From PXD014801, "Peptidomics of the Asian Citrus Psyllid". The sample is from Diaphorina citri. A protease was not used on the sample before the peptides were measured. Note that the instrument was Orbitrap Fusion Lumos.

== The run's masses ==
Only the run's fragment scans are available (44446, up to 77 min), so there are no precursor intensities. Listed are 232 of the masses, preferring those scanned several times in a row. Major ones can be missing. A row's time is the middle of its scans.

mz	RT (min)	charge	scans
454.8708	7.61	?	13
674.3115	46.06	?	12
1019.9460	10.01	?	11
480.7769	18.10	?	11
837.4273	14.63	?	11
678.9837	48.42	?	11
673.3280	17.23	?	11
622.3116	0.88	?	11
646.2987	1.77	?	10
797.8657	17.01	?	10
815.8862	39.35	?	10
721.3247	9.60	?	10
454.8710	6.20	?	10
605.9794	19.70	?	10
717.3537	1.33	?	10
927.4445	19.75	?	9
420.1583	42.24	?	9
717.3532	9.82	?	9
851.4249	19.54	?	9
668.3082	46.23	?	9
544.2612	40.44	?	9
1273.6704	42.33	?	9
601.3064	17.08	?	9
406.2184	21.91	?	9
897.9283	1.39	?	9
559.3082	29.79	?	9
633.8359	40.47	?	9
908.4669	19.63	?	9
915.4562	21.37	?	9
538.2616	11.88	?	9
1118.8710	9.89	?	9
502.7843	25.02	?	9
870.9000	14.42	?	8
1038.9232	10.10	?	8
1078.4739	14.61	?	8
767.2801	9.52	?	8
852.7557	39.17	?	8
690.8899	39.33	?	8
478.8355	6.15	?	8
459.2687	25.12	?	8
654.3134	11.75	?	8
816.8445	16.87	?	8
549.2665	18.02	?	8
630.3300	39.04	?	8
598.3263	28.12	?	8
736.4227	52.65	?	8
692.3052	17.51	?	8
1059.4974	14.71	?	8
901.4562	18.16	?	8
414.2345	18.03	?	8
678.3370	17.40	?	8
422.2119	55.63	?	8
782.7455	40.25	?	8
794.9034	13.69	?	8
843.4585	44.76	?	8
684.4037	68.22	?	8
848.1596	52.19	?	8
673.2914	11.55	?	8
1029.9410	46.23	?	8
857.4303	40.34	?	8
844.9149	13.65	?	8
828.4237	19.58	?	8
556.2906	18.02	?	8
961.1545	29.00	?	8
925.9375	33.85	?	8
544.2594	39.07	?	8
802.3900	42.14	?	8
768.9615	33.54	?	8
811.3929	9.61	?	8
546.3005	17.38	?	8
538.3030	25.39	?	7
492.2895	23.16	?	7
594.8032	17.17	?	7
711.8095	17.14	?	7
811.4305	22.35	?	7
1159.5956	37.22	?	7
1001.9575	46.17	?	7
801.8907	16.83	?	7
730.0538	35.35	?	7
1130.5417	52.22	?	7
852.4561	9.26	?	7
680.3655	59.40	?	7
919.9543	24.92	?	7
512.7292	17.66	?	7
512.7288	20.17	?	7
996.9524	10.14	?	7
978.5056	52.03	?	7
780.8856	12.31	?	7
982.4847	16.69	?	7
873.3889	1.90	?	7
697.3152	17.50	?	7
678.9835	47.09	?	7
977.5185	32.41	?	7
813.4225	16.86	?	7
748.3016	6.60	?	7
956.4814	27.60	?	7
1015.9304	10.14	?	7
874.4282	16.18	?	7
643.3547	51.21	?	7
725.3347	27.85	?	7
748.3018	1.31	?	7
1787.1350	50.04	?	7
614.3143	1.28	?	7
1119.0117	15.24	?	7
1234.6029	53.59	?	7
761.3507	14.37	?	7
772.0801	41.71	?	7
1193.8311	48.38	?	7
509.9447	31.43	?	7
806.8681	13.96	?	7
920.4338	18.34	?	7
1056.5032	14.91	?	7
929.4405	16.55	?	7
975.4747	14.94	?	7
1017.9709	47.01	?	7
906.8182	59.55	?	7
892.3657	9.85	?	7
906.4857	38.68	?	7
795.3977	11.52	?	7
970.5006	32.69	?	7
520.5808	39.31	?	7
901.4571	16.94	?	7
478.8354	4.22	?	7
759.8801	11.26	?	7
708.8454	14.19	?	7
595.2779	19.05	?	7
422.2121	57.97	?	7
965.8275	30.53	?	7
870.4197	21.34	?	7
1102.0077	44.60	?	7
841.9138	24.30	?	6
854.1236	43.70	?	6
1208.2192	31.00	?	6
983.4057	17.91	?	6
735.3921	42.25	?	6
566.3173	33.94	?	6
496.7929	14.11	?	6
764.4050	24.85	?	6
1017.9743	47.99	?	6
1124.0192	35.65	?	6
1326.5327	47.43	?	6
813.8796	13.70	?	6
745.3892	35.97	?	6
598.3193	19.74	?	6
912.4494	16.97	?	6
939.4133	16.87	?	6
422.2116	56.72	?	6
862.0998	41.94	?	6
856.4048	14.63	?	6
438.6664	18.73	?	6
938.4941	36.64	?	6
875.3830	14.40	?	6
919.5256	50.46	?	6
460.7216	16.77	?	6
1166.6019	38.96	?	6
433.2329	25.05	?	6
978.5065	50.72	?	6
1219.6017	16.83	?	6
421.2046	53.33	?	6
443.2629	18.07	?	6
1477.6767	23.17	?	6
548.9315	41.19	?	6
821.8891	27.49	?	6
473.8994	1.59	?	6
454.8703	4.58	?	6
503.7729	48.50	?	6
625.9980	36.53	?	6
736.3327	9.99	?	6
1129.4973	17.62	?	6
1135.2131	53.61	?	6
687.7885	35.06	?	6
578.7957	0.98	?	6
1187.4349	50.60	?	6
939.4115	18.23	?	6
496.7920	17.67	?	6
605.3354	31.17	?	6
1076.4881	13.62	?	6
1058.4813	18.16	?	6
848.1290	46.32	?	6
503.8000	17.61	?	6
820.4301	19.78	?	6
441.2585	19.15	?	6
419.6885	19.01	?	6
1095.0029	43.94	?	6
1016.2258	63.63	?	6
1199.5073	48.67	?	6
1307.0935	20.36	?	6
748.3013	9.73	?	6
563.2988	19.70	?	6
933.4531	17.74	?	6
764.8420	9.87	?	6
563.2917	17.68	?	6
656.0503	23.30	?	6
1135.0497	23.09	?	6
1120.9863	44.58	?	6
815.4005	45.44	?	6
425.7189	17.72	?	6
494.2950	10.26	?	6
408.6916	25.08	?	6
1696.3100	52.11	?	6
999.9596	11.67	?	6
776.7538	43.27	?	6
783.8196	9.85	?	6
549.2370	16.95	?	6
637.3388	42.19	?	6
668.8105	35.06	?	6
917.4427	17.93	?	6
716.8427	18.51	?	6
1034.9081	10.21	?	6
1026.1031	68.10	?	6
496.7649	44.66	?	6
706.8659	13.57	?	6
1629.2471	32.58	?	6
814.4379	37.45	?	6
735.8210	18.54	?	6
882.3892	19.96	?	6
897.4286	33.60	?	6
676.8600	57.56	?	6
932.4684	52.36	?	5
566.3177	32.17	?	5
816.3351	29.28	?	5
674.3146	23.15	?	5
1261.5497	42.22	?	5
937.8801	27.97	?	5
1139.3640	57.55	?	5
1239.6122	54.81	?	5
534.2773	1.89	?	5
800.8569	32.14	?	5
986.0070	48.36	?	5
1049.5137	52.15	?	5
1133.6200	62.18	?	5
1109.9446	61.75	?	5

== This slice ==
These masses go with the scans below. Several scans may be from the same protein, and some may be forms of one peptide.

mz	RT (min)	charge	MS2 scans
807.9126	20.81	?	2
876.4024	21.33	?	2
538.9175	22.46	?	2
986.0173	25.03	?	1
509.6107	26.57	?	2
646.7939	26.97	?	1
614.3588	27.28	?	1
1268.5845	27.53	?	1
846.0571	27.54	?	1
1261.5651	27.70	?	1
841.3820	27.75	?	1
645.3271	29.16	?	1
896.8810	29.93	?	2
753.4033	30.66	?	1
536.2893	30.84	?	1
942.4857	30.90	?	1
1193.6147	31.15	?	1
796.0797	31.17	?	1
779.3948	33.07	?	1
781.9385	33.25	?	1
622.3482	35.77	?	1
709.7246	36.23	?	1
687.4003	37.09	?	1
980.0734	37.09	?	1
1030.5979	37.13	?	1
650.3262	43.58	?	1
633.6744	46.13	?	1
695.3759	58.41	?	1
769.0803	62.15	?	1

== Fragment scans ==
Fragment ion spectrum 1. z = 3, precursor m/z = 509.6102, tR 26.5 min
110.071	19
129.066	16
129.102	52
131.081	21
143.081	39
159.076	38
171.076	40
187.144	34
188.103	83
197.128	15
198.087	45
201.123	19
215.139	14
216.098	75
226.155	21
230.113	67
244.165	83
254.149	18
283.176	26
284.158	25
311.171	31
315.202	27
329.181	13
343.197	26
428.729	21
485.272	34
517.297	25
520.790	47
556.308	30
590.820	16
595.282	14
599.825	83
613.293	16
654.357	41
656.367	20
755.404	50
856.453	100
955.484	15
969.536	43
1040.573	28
Explained peaks:
110.071 → Imm-H
129.102 → y1-H2O
131.081 → internal SA-CO
143.081 → internal AA
159.076 → internal SA
187.144 → internal TI-CO
188.103 → a2
197.128 → internal TI-H2O
198.087 → b2-H2O
201.123 → internal IS
215.139 → internal TI
216.098 → b2
226.155 → y2-H2O
230.113 → internal SAA
244.165 → y2
311.171 → b3-H2O
315.202 → y3
329.181 → b3
343.197 → internal ISAA
428.729 → y8²⁺
485.272 → y9²⁺
517.297 → y5
520.790 → y10²⁺
556.308 → y11²⁺
590.820 → y12-H2O²⁺
599.825 → y12²⁺
654.357 → y6
656.367 → y13²⁺
755.404 → y7
856.453 → y8
969.536 → y9
1040.573 → y10
What it could be:
1. NTISAALTTHTTAPK [high]

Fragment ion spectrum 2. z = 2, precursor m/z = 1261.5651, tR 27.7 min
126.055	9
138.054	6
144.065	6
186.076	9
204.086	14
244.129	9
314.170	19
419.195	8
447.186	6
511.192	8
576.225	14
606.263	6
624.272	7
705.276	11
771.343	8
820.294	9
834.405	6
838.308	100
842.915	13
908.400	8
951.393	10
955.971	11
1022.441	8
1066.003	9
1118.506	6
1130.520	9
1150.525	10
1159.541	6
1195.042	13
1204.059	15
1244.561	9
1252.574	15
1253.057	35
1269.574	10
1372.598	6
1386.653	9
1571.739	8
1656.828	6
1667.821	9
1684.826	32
Explained peaks:
447.186 → internal PEGY
511.192 → b5
576.225 → internal PEGYE
606.263 → b6-H2O
624.272 → b6
771.343 → b7
820.294 → y7-H2O
834.405 → b15-NH3²⁺
838.308 → y7
842.915 → b15²⁺
908.400 → b8
951.393 → y8
955.971 → b17²⁺
1022.441 → b9
1066.003 → b19²⁺
1118.506 → y19²⁺
1130.520 → b20²⁺
1150.525 → b10
1195.042 → b21²⁺
1204.059 → y21²⁺
1252.574 → prec-H2O²⁺
1253.057 → prec-NH3²⁺
1269.574 → b11-H2O
1372.598 → y12
1386.653 → b12
1571.739 → b14
1656.828 → a15
1667.821 → b15-NH3
1684.826 → b15
What it could be:
1. DGNHSLFHNKHVNALPEGYEED [high]

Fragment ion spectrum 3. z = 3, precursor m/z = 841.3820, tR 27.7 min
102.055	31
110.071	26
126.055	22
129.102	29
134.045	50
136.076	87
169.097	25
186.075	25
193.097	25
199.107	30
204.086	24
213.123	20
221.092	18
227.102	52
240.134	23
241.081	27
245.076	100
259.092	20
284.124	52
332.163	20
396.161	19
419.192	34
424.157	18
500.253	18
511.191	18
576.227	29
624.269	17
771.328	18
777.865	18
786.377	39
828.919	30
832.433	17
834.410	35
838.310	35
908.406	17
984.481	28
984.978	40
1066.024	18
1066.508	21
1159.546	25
Same neutral mass as scan 2, in a different charge state and at about the same time. Recurring here: that scan's b5, b6, b7, b8, b19²⁺ and y7.
Explained peaks:
102.055 → Imm-E
110.071 → Imm-H
134.045 → y1
136.076 → Imm-Y
193.097 → internal GY-CO
199.107 → internal PE-CO
221.092 → internal GY
227.102 → internal PE
241.081 → internal EE-H2O
245.076 → y2-H2O
259.092 → internal EE
284.124 → internal PEG
396.161 → a4
424.157 → b4
511.191 → b5
576.227 → internal PEGYE
624.269 → b6
771.328 → b7
777.865 → b14-NH3²⁺
786.377 → b14²⁺
834.410 → b15-NH3²⁺
838.310 → y7
908.406 → b8
984.481 → b18²⁺
984.978 → b18²⁺ M+1
1066.024 → b19²⁺
What it could be:
1. DGNHSLFHNKHVNALPEGYEED [fairly high]

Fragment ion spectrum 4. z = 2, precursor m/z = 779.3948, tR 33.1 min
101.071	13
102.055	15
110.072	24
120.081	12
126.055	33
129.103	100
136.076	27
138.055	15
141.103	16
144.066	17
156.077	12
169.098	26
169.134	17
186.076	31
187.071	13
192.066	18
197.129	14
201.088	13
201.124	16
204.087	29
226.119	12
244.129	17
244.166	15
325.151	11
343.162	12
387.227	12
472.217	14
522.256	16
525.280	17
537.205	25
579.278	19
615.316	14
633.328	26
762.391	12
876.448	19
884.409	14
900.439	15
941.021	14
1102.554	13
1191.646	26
Explained peaks:
136.076 → Imm-Y
141.103 → a2
169.098 → b2
201.124 → y2-H2O
325.151 → b4-H2O
343.162 → b4
387.227 → y4
900.439 → b9
1102.554 → y11
What it could be:
1. APSSLPPYSPSSPALS [fairly high]

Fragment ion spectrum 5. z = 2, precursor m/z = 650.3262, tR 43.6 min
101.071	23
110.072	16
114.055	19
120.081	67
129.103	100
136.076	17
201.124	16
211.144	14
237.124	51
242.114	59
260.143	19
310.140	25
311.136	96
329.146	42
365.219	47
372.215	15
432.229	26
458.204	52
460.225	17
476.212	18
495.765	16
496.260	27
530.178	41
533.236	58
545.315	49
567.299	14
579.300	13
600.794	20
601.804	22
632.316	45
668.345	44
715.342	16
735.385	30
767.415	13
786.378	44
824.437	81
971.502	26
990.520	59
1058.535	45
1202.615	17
Explained peaks:
101.071 → Imm-Q
114.055 → b1
120.081 → Imm-F
201.124 → internal VT
237.124 → y2
242.114 → b2
260.143 → internal MK
311.136 → b3-H2O
329.146 → b3
365.219 → y3
432.229 → internal TAMK
458.204 → b4-H2O
476.212 → b4
496.260 → y4
533.236 → b5
567.299 → y5
668.345 → y6
715.342 → b7-H2O
767.415 → y7
786.378 → b8-H2O
824.437 → y8
971.502 → y9
1058.535 → y10
What it could be:
1. [Acetyl]-AQSFGVTAMKFA [high]

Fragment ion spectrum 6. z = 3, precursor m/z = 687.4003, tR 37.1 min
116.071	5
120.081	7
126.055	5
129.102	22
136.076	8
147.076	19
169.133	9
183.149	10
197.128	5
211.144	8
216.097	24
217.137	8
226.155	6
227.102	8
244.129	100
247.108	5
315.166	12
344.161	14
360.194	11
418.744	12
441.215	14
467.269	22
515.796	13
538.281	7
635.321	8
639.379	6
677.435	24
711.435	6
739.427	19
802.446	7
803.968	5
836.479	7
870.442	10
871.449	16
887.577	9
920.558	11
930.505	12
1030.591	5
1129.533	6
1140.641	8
Explained peaks:
136.076 → Imm-Y
147.076 → y1
169.133 → internal PV-CO
183.149 → internal PL-CO
197.128 → internal PV
211.144 → internal PL
216.097 → b2
226.155 → internal KP
227.102 → y2-NH3
244.129 → y2
315.166 → b3
360.194 → internal PVY
639.379 → b6
677.435 → internal PLPKLQ
802.446 → b7
803.968 → b14²⁺
920.558 → y8
930.505 → b8
1030.591 → prec²⁺
1140.641 → b10
What it could be:
1. TNVKPVYQPLPKLQPLPQ [high]

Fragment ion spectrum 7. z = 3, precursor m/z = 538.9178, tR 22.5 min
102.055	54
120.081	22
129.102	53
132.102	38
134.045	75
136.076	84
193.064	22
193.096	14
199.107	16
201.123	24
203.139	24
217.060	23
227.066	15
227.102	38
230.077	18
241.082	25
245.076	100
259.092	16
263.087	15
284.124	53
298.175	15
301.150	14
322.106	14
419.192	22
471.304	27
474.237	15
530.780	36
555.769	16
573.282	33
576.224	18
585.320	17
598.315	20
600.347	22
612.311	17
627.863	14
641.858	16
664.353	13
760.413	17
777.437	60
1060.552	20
Relative to scan 2, the neutral mass is about 907.38 Da lighter. Shifted by that mass, divided by the ion's charge: scan 2's b14 to 664.353 (b6 here), b15 to 777.437 (b7 here), b19²⁺ to 612.311 (b11²⁺ here).
Explained peaks:
102.055 → Imm-E
134.045 → y1
136.076 → Imm-Y
245.076 → y2-H2O
263.087 → y2
284.124 → internal PEG
530.780 → b10²⁺
612.311 → b11²⁺
664.353 → b6
760.413 → b7-NH3
777.437 → b7
1060.552 → b10
What it could be:
1. NKHVNALPEGYEED [fairly high]

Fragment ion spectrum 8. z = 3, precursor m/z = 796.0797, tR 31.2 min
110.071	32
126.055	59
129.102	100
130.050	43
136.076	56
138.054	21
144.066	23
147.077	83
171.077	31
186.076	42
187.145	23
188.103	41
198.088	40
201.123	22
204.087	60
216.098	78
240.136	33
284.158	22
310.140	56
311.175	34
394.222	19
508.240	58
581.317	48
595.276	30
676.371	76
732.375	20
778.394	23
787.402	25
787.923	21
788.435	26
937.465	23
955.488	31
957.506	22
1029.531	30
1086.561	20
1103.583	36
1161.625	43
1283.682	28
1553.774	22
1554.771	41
Against scan 1, the neutral mass is about 859.41 Da heavier. The peaks in common include that scan's b2. Shifted by that mass, divided by the ion's charge: that scan's y2 to 1103.583 (y10 here), y12²⁺ to 1029.531 (y20²⁺ here).
Explained peaks:
110.071 → Imm-H
130.050 → y1-NH3
136.076 → Imm-Y
147.077 → y1
188.103 → a2
198.088 → b2-H2O
201.123 → internal IS
216.098 → b2
310.140 → y2
311.175 → b3-H2O
508.240 → y4
595.276 → y5
1029.531 → y20²⁺
1086.561 → y10-NH3
1103.583 → y10
1283.682 → b13
What it could be:
1. NTISAALTTHTTAPKSPVSPTYQ [fairly high]

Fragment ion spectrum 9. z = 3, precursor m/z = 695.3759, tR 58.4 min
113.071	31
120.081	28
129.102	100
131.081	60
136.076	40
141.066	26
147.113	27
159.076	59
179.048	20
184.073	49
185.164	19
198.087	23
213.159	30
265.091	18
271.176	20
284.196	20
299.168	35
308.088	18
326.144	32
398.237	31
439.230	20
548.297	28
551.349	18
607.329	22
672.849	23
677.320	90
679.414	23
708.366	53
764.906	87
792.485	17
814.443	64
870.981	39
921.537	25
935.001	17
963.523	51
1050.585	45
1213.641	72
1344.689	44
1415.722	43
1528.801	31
Explained peaks:
129.102 → y1-H2O
131.081 → a2
136.076 → Imm-Y
141.066 → b2-H2O
147.113 → y1
159.076 → b2
185.164 → internal LV-CO
198.087 → b3-H2O
213.159 → internal LV
284.196 → internal ALV
326.144 → b5-H2O
439.230 → b6-H2O
551.349 → y4
607.329 → y9²⁺
672.849 → y10²⁺
679.414 → y5
708.366 → y11²⁺
764.906 → y12²⁺
792.485 → y6
814.443 → y13²⁺
870.981 → y14²⁺
921.537 → y7
935.001 → y16²⁺
963.523 → y17²⁺
1050.585 → y8
1213.641 → y9
1344.689 → y10
1415.722 → y11
1528.801 → y12
What it could be:
1. GTGGALVLAMYEEIQKYIK [high]

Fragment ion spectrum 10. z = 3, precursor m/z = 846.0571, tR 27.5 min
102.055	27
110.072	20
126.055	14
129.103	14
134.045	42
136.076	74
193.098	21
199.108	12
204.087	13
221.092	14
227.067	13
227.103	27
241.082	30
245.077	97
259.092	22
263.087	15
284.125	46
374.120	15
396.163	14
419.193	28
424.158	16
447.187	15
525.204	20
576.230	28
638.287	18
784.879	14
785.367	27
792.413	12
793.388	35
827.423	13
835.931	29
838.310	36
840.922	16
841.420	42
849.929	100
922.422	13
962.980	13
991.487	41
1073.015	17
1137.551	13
Relative to scan 7, the neutral mass is about 921.42 Da heavier. Shared peaks include that scan's y1 and y2. Moved by the same mass, divided by the ion's charge: scan 7's b10²⁺ to 991.487 (b18²⁺ here), b11²⁺ to 1073.015 (b19²⁺ here).
Explained peaks:
102.055 → Imm-E
110.072 → Imm-H
134.045 → y1
136.076 → Imm-Y
193.098 → internal GY-CO
199.108 → internal PE-CO
221.092 → internal GY
227.103 → internal PE
241.082 → internal EE-H2O
245.077 → y2-H2O
259.092 → internal EE
263.087 → y2
284.125 → internal PEG
374.120 → y3-H2O
396.163 → a4
424.158 → b4
447.187 → internal PEGY
525.204 → b5
576.230 → internal PEGYE
638.287 → b6
784.879 → b14-NH3²⁺
785.367 → b7
793.388 → b14²⁺
838.310 → y7
840.922 → b15-H2O²⁺
841.420 → b15-NH3²⁺
849.929 → b15²⁺
922.422 → b8
962.980 → b17²⁺
991.487 → b18²⁺
1073.015 → b19²⁺
1137.551 → b20²⁺
What it could be:
1. DGNHTLFHNKHVNALPEGYEED [high]

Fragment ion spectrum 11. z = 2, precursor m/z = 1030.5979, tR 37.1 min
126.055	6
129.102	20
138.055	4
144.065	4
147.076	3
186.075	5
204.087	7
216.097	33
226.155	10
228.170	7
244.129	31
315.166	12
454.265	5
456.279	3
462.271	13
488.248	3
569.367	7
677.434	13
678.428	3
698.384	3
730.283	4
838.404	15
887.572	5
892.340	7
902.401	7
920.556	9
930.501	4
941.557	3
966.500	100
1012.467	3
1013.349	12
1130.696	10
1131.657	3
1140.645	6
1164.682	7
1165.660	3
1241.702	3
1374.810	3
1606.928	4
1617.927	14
The same neutral mass as scan 6, at another charge and at about the same time. The peaks in common include that scan's b2, b3, b8, b10, y1, y2 and y8.
Explained peaks:
147.076 → y1
216.097 → b2
244.129 → y2
315.166 → b3
454.265 → y4
488.248 → internal PVYQ
677.434 → internal PLPKLQ
698.384 → internal PVYQPL
920.556 → y8
930.501 → b8
1130.696 → y10
1140.645 → b10
1606.928 → b14
1617.927 → y14
What it could be:
1. TNVKPVYQPLPKLQPLPQ [fairly high]

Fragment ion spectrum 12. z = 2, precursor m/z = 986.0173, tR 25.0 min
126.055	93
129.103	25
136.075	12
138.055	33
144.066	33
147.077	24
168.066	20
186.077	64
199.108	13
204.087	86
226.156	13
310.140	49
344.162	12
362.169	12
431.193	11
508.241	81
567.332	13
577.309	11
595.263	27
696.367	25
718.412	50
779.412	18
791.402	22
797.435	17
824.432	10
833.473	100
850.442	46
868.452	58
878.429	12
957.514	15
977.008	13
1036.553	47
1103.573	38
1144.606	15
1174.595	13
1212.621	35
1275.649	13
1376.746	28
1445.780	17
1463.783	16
Against scan 8, the neutral mass is about 415.20 Da lighter. Recurring here: scan 8's y1, y2, y4, y5 and y10.
Explained peaks:
136.075 → Imm-Y
147.077 → y1
199.108 → internal PT
226.156 → internal PK
310.140 → y2
344.162 → internal PTY-H2O
362.169 → internal PTY
508.241 → y4
577.309 → b6-H2O
595.263 → y5
696.367 → b7
779.412 → b8-H2O
791.402 → y7
850.442 → b9-H2O
868.452 → b9
878.429 → y8
977.008 → prec-H2O²⁺
1103.573 → y10
1174.595 → y11
1275.649 → y12
1376.746 → b14
1445.780 → b15-H2O
1463.783 → b15
What it could be:
1. AALTTHTTAPKSPVSPTYQ [high]

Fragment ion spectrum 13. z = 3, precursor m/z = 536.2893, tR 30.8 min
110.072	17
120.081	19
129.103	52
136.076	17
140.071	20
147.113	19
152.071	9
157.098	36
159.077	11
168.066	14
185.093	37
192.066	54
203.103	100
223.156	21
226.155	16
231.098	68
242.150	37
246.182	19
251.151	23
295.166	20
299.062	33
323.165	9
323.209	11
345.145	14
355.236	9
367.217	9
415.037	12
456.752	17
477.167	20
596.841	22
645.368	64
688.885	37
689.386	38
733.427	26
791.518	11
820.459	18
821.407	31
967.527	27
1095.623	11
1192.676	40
Explained peaks:
120.081 → Imm-F
129.103 → y1-H2O
136.076 → Imm-Y
147.113 → y1
157.098 → internal SP-CO
185.093 → internal SP
203.103 → a2
226.155 → internal PK
231.098 → b2
246.182 → y2
323.209 → internal PPK
367.217 → y6²⁺
596.841 → y10²⁺
645.368 → y11²⁺
688.885 → y12²⁺
689.386 → y12²⁺ M+1
733.427 → y6
820.459 → y7
967.527 → y8
1095.623 → y9
1192.676 → y10
What it could be:
1. TESPPKFSPNYIVK [high]

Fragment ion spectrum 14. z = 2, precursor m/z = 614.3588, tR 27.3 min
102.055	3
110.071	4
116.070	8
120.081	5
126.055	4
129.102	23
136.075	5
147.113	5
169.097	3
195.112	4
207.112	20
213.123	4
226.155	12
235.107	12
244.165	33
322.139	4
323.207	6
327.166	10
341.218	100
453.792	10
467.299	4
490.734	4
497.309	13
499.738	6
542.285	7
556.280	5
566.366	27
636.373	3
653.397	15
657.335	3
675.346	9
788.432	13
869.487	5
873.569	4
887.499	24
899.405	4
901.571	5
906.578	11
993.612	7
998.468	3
Explained peaks:
120.081 → Imm-F
129.102 → y1-H2O
147.113 → y1
195.112 → internal PP
207.112 → a2
226.155 → y2-H2O
235.107 → b2
244.165 → y2
322.139 → b3
323.207 → y3-H2O
341.218 → y3
453.792 → y8²⁺
467.299 → internal PKQI
497.309 → y9²⁺
566.366 → internal PKQIV
657.335 → b6-H2O
675.346 → b6
788.432 → b7
869.487 → b8-H2O
887.499 → b8
906.578 → y8
993.612 → y9
What it could be:
1. SFSPKQIVPPK [high]

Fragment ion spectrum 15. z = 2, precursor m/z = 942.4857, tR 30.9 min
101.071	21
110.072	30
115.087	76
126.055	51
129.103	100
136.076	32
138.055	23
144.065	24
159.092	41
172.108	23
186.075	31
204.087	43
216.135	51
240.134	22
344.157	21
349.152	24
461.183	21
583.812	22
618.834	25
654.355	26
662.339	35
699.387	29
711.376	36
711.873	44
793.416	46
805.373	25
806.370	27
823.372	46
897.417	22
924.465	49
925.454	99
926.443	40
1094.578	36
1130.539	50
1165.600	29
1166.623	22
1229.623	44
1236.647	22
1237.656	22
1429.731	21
Explained peaks:
101.071 → Imm-Q
110.072 → Imm-H
115.087 → y1
136.076 → Imm-Y
172.108 → y2
344.157 → b4
349.152 → internal ANY
618.834 → b13²⁺
654.355 → b14²⁺
662.339 → b7-H2O
711.376 → b15²⁺
711.873 → b15²⁺ M+1
793.416 → b8
924.465 → b9
1094.578 → b11
1165.600 → b12
1236.647 → b13
1237.656 → b13 M+1
What it could be:
1. GSQAAKHLMGLAAANYAGGP-[Amidated] [high]

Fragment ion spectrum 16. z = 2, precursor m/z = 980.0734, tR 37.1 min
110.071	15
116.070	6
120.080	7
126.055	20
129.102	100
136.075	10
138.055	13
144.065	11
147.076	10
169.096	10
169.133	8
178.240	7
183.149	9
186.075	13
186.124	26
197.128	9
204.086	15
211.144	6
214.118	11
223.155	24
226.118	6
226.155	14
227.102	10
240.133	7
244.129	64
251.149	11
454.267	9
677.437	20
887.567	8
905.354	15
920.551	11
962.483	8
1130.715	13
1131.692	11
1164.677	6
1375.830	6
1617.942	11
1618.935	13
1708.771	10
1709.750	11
Compared with scan 6, the neutral mass is about 101.05 Da lighter. Recurring here: that scan's y1, y2 and y8. Shifted by that mass: that scan's b3 to 214.118 (b2 here).
Explained peaks:
136.075 → Imm-Y
147.076 → y1
186.124 → a2
214.118 → b2
226.118 → y2-H2O
227.102 → y2-NH3
244.129 → y2
454.267 → y4
677.437 → internal PLPKLQ
920.551 → y8
1617.942 → y14
1618.935 → y14 M+1
What it could be:
1. NVKPVYQPLPKLQPLPQ [fairly high]

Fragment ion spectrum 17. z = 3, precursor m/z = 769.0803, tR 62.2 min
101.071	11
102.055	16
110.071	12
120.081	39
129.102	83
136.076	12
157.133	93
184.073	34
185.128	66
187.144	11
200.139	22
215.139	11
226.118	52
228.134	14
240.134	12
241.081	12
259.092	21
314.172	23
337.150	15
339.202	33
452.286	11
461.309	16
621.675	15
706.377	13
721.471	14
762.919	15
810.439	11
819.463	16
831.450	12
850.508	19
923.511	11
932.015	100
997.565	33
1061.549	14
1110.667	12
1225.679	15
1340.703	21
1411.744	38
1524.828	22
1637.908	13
Explained peaks:
101.071 → Imm-Q
102.055 → Imm-E
120.081 → Imm-F
129.102 → y1-H2O
157.133 → a2
185.128 → b2
226.118 → internal PQ
241.081 → internal EE-H2O
259.092 → internal EE
314.172 → b3
339.202 → internal PQL
452.286 → internal PQLL
461.309 → y4
706.377 → y12²⁺
721.471 → y6
762.919 → y13²⁺
819.463 → y14²⁺
850.508 → y7
923.511 → y16-NH3²⁺
932.015 → y16²⁺
997.565 → y8
1110.667 → y9
1225.679 → y10
1340.703 → y11
1411.744 → y12
1524.828 → y13
1637.908 → y14
What it could be:
1. ALEEPQLLADDIFEFLSKVK [high]

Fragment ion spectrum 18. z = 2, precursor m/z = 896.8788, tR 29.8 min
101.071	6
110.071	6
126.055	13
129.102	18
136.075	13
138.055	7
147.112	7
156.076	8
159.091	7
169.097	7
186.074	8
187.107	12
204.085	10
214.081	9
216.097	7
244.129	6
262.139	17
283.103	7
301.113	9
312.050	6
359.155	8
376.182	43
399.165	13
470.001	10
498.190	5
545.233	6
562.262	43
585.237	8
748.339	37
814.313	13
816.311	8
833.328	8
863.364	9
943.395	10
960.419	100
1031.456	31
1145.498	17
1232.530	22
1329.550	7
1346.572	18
Explained peaks:
101.071 → Imm-Q
129.102 → y1-H2O
147.112 → y1
159.091 → Imm-W
169.097 → internal AP
214.081 → b3-H2O
216.097 → internal SQ
244.129 → y2-H2O
262.139 → y2
301.113 → b4-H2O
359.155 → y3-NH3
376.182 → y3
399.165 → internal PDW
545.233 → y4-NH3
562.262 → y4
748.339 → y5
814.313 → internal PDWWND
816.311 → b9-NH3
863.364 → y6
943.395 → y7-NH3
960.419 → y7
1031.456 → y8
1145.498 → y9
1232.530 → y10
1329.550 → y11-NH3
1346.572 → y11
What it could be:
1. GSSSQNSNAPDWWNDK [high]

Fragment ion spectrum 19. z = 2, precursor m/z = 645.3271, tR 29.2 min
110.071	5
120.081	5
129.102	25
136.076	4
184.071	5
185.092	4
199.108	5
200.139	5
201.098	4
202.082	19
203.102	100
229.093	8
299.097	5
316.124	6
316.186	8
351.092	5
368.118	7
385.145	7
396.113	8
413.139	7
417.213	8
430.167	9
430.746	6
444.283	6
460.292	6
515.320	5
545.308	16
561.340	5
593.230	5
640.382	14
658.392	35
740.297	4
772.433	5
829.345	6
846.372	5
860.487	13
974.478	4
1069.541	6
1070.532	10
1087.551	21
Explained peaks:
120.081 → Imm-F
184.071 → b2-H2O
185.092 → y2-H2O
199.108 → internal PT
200.139 → internal AK
201.098 → internal NN-CO
202.082 → b2
203.102 → y2
229.093 → internal NN
299.097 → b3-NH3
316.124 → b3
316.186 → y3
413.139 → b4-NH3
417.213 → internal PTFA
430.167 → b4
430.746 → y8²⁺
444.283 → y4
460.292 → internal FAKL
515.320 → y5
545.308 → internal PTFAK
658.392 → internal PTFAKL
829.345 → b8-NH3
846.372 → b8
860.487 → y8
1069.541 → b10-H2O
1070.532 → b10-NH3
1087.551 → b10
What it could be:
1. SNNNPTFAKLPS [high]

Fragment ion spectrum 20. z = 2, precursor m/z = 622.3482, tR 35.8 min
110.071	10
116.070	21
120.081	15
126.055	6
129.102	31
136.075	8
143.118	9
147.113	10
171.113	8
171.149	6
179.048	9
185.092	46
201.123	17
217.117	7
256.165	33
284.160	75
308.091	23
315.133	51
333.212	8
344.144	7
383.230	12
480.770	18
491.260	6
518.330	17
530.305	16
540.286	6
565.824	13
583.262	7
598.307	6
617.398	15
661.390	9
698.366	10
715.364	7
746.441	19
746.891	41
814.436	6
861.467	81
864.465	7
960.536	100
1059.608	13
Explained peaks:
129.102 → y1-H2O
143.118 → internal AV-CO
147.113 → y1
171.113 → internal AV
185.092 → b2
256.165 → a3
284.160 → b3
333.212 → y3
344.144 → internal VDE
383.230 → b4
480.770 → y9²⁺
518.330 → y5
530.305 → y10²⁺
540.286 → b11-H2O²⁺
565.824 → y11²⁺
617.398 → y6
746.441 → y7
861.467 → y8
960.536 → y9
1059.608 → y10
What it could be:
1. [Acetyl]-AAVVDEVGKSVK [high]

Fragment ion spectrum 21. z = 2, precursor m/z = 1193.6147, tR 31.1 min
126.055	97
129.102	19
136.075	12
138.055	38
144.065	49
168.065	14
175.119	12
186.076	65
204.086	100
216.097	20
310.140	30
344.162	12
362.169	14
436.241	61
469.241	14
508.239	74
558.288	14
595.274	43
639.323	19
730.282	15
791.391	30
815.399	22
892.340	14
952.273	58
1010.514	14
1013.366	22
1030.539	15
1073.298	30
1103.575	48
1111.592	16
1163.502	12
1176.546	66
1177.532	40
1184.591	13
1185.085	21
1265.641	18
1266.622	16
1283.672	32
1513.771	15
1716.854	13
The same neutral mass as scan 8, in a different charge state and at about the same time. Recurring here: that scan's b2, b13, y2, y4, y5 and y10.
Explained peaks:
136.075 → Imm-Y
216.097 → b2
310.140 → y2
344.162 → internal PTY-H2O
362.169 → internal PTY
469.241 → b5-H2O
508.239 → y4
558.288 → b6
595.274 → y5
791.391 → y7
1010.514 → b10
1030.539 → b21-NH3²⁺
1103.575 → y10
1111.592 → b11
1184.591 → prec-H2O²⁺
1185.085 → prec-NH3²⁺
1265.641 → b13-H2O
1266.622 → b13-NH3
1283.672 → b13
1513.771 → y14
What it could be:
1. NTISAALTTHTTAPKSPVSPTYQ [fairly high]

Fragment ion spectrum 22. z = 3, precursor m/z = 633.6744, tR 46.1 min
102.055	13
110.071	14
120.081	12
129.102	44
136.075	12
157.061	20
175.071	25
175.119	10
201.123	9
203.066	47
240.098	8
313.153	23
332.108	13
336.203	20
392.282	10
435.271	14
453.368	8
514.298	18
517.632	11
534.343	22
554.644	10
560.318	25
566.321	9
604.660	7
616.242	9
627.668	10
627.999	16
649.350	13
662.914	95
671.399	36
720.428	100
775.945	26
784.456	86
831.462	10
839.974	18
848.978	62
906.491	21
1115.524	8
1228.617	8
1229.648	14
Explained peaks:
102.055 → Imm-E
110.071 → Imm-H
120.081 → Imm-F
175.071 → a2
175.119 → y1
203.066 → b2
332.108 → b3
336.203 → y5²⁺
435.271 → y3
534.343 → y4
566.321 → y14³⁺
604.660 → y15³⁺
627.668 → prec-H2O³⁺
627.999 → prec-NH3³⁺
662.914 → y11²⁺
671.399 → y5
720.428 → y12²⁺
775.945 → y13-NH3²⁺
784.456 → y13²⁺
839.974 → y14-H2O²⁺
848.978 → y14²⁺
906.491 → y15²⁺
1115.524 → b10
1228.617 → b11
What it could be:
1. SDEQDGTLRLIHVIFR [high]

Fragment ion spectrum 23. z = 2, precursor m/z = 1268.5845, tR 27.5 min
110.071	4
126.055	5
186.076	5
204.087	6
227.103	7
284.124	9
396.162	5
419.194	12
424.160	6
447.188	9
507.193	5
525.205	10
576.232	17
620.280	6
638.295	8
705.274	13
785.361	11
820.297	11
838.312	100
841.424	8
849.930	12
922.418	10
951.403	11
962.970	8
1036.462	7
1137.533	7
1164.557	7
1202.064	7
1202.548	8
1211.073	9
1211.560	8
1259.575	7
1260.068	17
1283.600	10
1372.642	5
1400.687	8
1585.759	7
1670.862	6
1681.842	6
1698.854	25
Same neutral mass as scan 10, in a different charge state and at about the same time. Shared peaks include scan 10's b5, b6, b7, b8, b15²⁺, b17²⁺, b20²⁺ and y7.
Explained peaks:
110.071 → Imm-H
227.103 → internal PE
284.124 → internal PEG
396.162 → a4
424.160 → b4
447.188 → internal PEGY
507.193 → b5-H2O
525.205 → b5
576.232 → internal PEGYE
620.280 → b6-H2O
638.295 → b6
705.274 → internal PEGYEE
785.361 → b7
820.297 → y7-H2O
838.312 → y7
841.424 → b15-NH3²⁺
849.930 → b15²⁺
922.418 → b8
951.403 → y8
962.970 → b17²⁺
1036.462 → b9
1137.533 → b20²⁺
1164.557 → b10
1202.064 → b21²⁺
1202.548 → y21-NH3²⁺
1211.073 → y21²⁺
1259.575 → prec-H2O²⁺
1260.068 → prec-NH3²⁺
1283.600 → b11-H2O
1400.687 → b12
1585.759 → b14
1670.862 → a15
1698.854 → b15
What it could be:
1. DGNHTLFHNKHVNALPEGYEED [high]

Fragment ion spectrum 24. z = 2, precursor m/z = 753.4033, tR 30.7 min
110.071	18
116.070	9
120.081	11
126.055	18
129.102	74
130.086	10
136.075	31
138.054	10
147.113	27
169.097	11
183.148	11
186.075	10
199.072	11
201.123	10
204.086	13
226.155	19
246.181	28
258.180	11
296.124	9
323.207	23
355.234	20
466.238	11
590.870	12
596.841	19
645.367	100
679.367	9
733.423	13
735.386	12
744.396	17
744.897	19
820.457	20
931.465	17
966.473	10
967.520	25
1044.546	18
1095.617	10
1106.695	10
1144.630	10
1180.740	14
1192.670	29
Against scan 13, this peptide measures about 101.05 Da lighter. Recurring here: scan 13's y2, y6, y7, y8, y9, y10, y10²⁺ and y11²⁺.
Explained peaks:
120.081 → Imm-F
129.102 → y1-H2O
130.086 → y1-NH3
136.075 → Imm-Y
147.113 → y1
199.072 → b2-H2O
226.155 → internal PK
246.181 → y2
296.124 → b3-H2O
323.207 → internal PPK
596.841 → y10²⁺
645.367 → y11²⁺
733.423 → y6
744.396 → prec-H2O²⁺
744.897 → prec-H2O²⁺ M+1
820.457 → y7
966.473 → b9-H2O
967.520 → y8
1095.617 → y9
1192.670 → y10
What it could be:
1. ESPPKFSPNYIVK [high]

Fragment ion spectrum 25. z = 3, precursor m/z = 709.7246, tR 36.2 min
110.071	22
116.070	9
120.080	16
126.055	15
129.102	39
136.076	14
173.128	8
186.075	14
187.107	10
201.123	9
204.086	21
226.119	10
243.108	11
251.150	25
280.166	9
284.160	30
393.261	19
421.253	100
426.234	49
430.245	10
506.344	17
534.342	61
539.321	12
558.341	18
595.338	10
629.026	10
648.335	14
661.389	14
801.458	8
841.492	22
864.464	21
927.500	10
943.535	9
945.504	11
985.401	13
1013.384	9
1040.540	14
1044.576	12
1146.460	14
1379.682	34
Explained peaks:
120.080 → Imm-F
187.107 → y2
243.108 → b2
284.160 → y3
421.253 → y8²⁺
430.245 → internal PFGK
558.341 → internal PFGKK
629.026 → y19³⁺
841.492 → y8
What it could be:
1. QNPPGPGLEPVTVPFGKKPPA [low]

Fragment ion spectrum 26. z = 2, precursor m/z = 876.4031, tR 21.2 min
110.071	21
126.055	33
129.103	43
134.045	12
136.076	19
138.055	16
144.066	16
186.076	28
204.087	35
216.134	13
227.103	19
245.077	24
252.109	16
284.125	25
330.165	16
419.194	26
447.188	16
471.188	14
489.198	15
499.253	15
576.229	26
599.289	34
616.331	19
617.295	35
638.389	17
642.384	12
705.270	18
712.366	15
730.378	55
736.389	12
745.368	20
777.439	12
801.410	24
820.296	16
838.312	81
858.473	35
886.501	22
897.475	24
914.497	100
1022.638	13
Against scan 7, this peptide measures about 137.06 Da heavier. The peaks in common include that scan's y1. Shifted by that mass: scan 7's b6 to 801.410 (b7 here), b7 to 914.497 (b8 here).
Explained peaks:
110.071 → Imm-H
134.045 → y1
136.076 → Imm-Y
227.103 → internal PE
245.077 → y2-H2O
252.109 → b2
284.125 → internal PEG
447.188 → internal PEGY
499.253 → b4-H2O
576.229 → internal PEGYE
616.331 → b5
705.270 → internal PEGYEE
712.366 → b6-H2O
730.378 → b6
745.368 → b13²⁺
801.410 → b7
820.296 → y7-H2O
838.312 → y7
886.501 → a8
897.475 → b8-NH3
914.497 → b8
What it could be:
1. HNKHVNALPEGYEED [high]

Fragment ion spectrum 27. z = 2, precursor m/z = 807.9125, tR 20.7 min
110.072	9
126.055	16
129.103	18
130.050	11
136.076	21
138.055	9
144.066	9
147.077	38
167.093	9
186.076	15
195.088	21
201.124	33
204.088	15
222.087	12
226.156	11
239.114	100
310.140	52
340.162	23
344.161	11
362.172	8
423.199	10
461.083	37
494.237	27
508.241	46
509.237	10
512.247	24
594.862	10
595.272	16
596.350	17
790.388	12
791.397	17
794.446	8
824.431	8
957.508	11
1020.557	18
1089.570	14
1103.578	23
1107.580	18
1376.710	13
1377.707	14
Relative to scan 12, the neutral mass is about 356.21 Da lighter. Shared peaks include scan 12's y1, y2, y4, y5, y7 and y10. Shifted by that mass: scan 12's b7 to 340.162 (b3 here), b9 to 512.247 (b5 here), b14 to 1020.557 (b10 here), b15 to 1107.580 (b11 here).
Explained peaks:
110.072 → Imm-H
130.050 → y1-NH3
136.076 → Imm-Y
147.077 → y1
226.156 → internal PK
239.114 → b2
310.140 → y2
340.162 → b3
344.161 → internal PTY-H2O
362.172 → internal PTY
423.199 → b4-H2O
494.237 → b5-H2O
508.241 → y4
512.247 → b5
595.272 → y5
791.397 → y7
824.431 → b8
1020.557 → b10
1089.570 → b11-H2O
1103.578 → y10
1107.580 → b11
1376.710 → y13
1377.707 → y13 M+1
What it could be:
1. THTTAPKSPVSPTYQ [high]

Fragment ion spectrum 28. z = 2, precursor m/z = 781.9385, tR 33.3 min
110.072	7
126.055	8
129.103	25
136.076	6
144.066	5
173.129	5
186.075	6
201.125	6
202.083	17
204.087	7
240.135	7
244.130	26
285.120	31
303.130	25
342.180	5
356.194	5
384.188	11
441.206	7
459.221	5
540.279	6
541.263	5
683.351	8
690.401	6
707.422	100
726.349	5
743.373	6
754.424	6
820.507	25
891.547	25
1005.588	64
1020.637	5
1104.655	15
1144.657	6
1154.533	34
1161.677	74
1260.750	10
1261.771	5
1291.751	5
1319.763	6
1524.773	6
Explained peaks:
173.129 → internal TV-CO
201.125 → internal TV
202.083 → b2
244.130 → y2
285.120 → b3-H2O
303.130 → b3
342.180 → internal GVNA
384.188 → b4-H2O
459.221 → b5
540.279 → b6-H2O
541.263 → b6-NH3
690.401 → y6-NH3
707.422 → y6
726.349 → b8-NH3
743.373 → b8
820.507 → y7
891.547 → y8
1005.588 → y9
1104.655 → y10
1144.657 → y11-NH3
1161.677 → y11
1260.750 → y12
What it could be:
1. SNTVGVNAIPRPLPQ [high]

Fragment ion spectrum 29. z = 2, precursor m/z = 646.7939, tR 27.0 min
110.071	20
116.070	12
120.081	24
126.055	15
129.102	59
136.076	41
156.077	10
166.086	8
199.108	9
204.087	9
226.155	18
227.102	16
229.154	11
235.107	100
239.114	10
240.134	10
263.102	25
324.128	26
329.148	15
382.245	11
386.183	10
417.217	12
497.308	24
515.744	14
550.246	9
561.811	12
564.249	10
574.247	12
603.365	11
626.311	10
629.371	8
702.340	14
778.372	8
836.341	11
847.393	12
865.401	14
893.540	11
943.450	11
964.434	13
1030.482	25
Explained peaks:
120.081 → Imm-F
136.076 → Imm-Y
166.086 → y1
235.107 → a2
263.102 → b2
329.148 → y2
515.744 → y9²⁺
564.249 → b10²⁺
836.341 → b8
943.450 → y8
964.434 → b9
1030.482 → y9
What it could be:
1. DFSGGDKEKYF [fairly high]

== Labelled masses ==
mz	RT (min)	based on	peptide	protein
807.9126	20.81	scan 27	THTTAPKSPVSPTYQ	PDZ and LIM domain protein Zasp-like isoform X1 (A0A3Q0J5P4)
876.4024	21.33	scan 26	HNKHVNALPEGYEED	Cytochrome c oxidase subunit 6A1, mitochondrial-like isoform X1 (A0A1S4ECA7)
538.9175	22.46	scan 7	NKHVNALPEGYEED	Cytochrome c oxidase subunit 6A1, mitochondrial-like isoform X1 (A0A1S4ECA7)
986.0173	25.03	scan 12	AALTTHTTAPKSPVSPTYQ	PDZ and LIM domain protein Zasp-like isoform X1 (A0A3Q0J5P4)
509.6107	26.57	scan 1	NTISAALTTHTTAPK	PDZ and LIM domain protein Zasp-like isoform X1 (A0A3Q0J5P4)
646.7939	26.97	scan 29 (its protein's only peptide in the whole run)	DFSGGDKEKYF	AFG3-like protein 2 (A0A1S4ETA6) (rests on one peptide)
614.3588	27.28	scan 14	SFSPKQIVPPK	Flocculation protein FLO11-like (A0A1S3D5Y9)
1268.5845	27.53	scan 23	DGNHTLFHNKHVNALPEGYEED	Cytochrome c oxidase subunit 6A1, mitochondrial-like isoform X1 (A0A1S4ECA7)
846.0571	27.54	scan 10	DGNHTLFHNKHVNALPEGYEED	Cytochrome c oxidase subunit 6A1, mitochondrial-like isoform X1 (A0A1S4ECA7)
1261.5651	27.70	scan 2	DGNHSLFHNKHVNALPEGYEED	a variant or close relative of Cytochrome c oxidase subunit 6A1, mitochondrial-like isoform X1 (A0A1S4ECA7)
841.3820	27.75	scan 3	DGNHSLFHNKHVNALPEGYEED	a variant or close relative of Cytochrome c oxidase subunit 6A1, mitochondrial-like isoform X1 (A0A1S4ECA7)
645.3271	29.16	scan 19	SNNNPTFAKLPS	Flocculation protein FLO11-like (A0A1S3D5Y9)
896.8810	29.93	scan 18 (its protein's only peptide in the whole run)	GSSSQNSNAPDWWNDK	RNA helicase (A0A3Q0IUZ6) (rests on one peptide)
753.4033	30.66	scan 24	ESPPKFSPNYIVK	Cysteine proteinase COT44-like (A0A1S3CWP8)
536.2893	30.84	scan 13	TESPPKFSPNYIVK	Cysteine proteinase COT44-like (A0A1S3CWP8)
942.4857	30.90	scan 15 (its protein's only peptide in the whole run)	GSQAAKHLMGLAAANYAGGP-[Amidated]	Neuropeptide DH31 (A0A2U9PG10) (rests on one peptide)
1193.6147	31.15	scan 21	NTISAALTTHTTAPKSPVSPTYQ	PDZ and LIM domain protein Zasp-like isoform X1 (A0A3Q0J5P4)
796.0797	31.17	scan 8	NTISAALTTHTTAPKSPVSPTYQ	PDZ and LIM domain protein Zasp-like isoform X1 (A0A3Q0J5P4)
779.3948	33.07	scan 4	APSSLPPYSPSSPALS	PDZ and LIM domain protein Zasp-like isoform X1 (A0A3Q0J5P4)
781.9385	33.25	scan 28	SNTVGVNAIPRPLPQ	Flocculation protein FLO11-like (A0A1S3D5Y9)
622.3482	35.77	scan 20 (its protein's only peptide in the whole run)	[Acetyl]-AAVVDEVGKSVK	Methionine aminopeptidase 2 (A0A3Q0IY27) (rests on one peptide)
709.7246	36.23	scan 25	QNPPGPGLEPVTVPFGKKPPA (uncertain)	PDZ and LIM domain protein Zasp-like isoform X1 (A0A3Q0J5P4), if the peptide is right
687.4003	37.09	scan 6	TNVKPVYQPLPKLQPLPQ	Flocculation protein FLO11-like (A0A1S3D5Y9)
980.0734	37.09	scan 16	NVKPVYQPLPKLQPLPQ	Flocculation protein FLO11-like (A0A1S3D5Y9)
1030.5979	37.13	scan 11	TNVKPVYQPLPKLQPLPQ	Flocculation protein FLO11-like (A0A1S3D5Y9)
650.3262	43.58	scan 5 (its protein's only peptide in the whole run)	[Acetyl]-AQSFGVTAMKFA	Uncharacterized protein LOC103520002 isoform X1 (A0A1S3DLC2) (rests on one peptide)
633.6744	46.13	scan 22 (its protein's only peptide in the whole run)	SDEQDGTLRLIHVIFR	Venom acid phosphatase Acph-1 isoform X1 (A0A1S3D5S2) (rests on one peptide)
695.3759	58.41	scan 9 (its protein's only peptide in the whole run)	GTGGALVLAMYEEIQKYIK	ADP/ATP translocase (A0A1S3CZH1) (rests on one peptide)
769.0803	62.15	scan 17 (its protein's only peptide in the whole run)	ALEEPQLLADDIFEFLSKVK	microsomal epoxide hydrolase (A0A1S4EFE4) (rests on one peptide)

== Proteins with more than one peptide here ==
- Scans 1, 4, 8, 12, 21 and 27: 5 peptides of PDZ and LIM domain protein Zasp-like isoform X1 (LOC103515160, A0A3Q0J5P4). These scans cover residues 100-138 of its 199 residues. Scan 25 may belong here too.
- Scans 2, 3, 7, 10, 23 and 26: 4 peptides of Cytochrome c oxidase subunit 6A1, mitochondrial-like isoform X1 (LOC103509941, A0A1S4ECA7) or of its close relatives.
- Scans 6, 11, 14, 16, 19 and 28: 5 peptides of Flocculation protein FLO11-like (LOC103511253, A0A1S3D5Y9). These scans cover residues 145-162, 241-251, 263-277 and 348-359 of its 986 residues.
- Scans 13 and 24: 2 peptides of Cysteine proteinase COT44-like (LOC103506723, A0A1S3CWP8). These scans cover residues 12-25 of its 159 residues.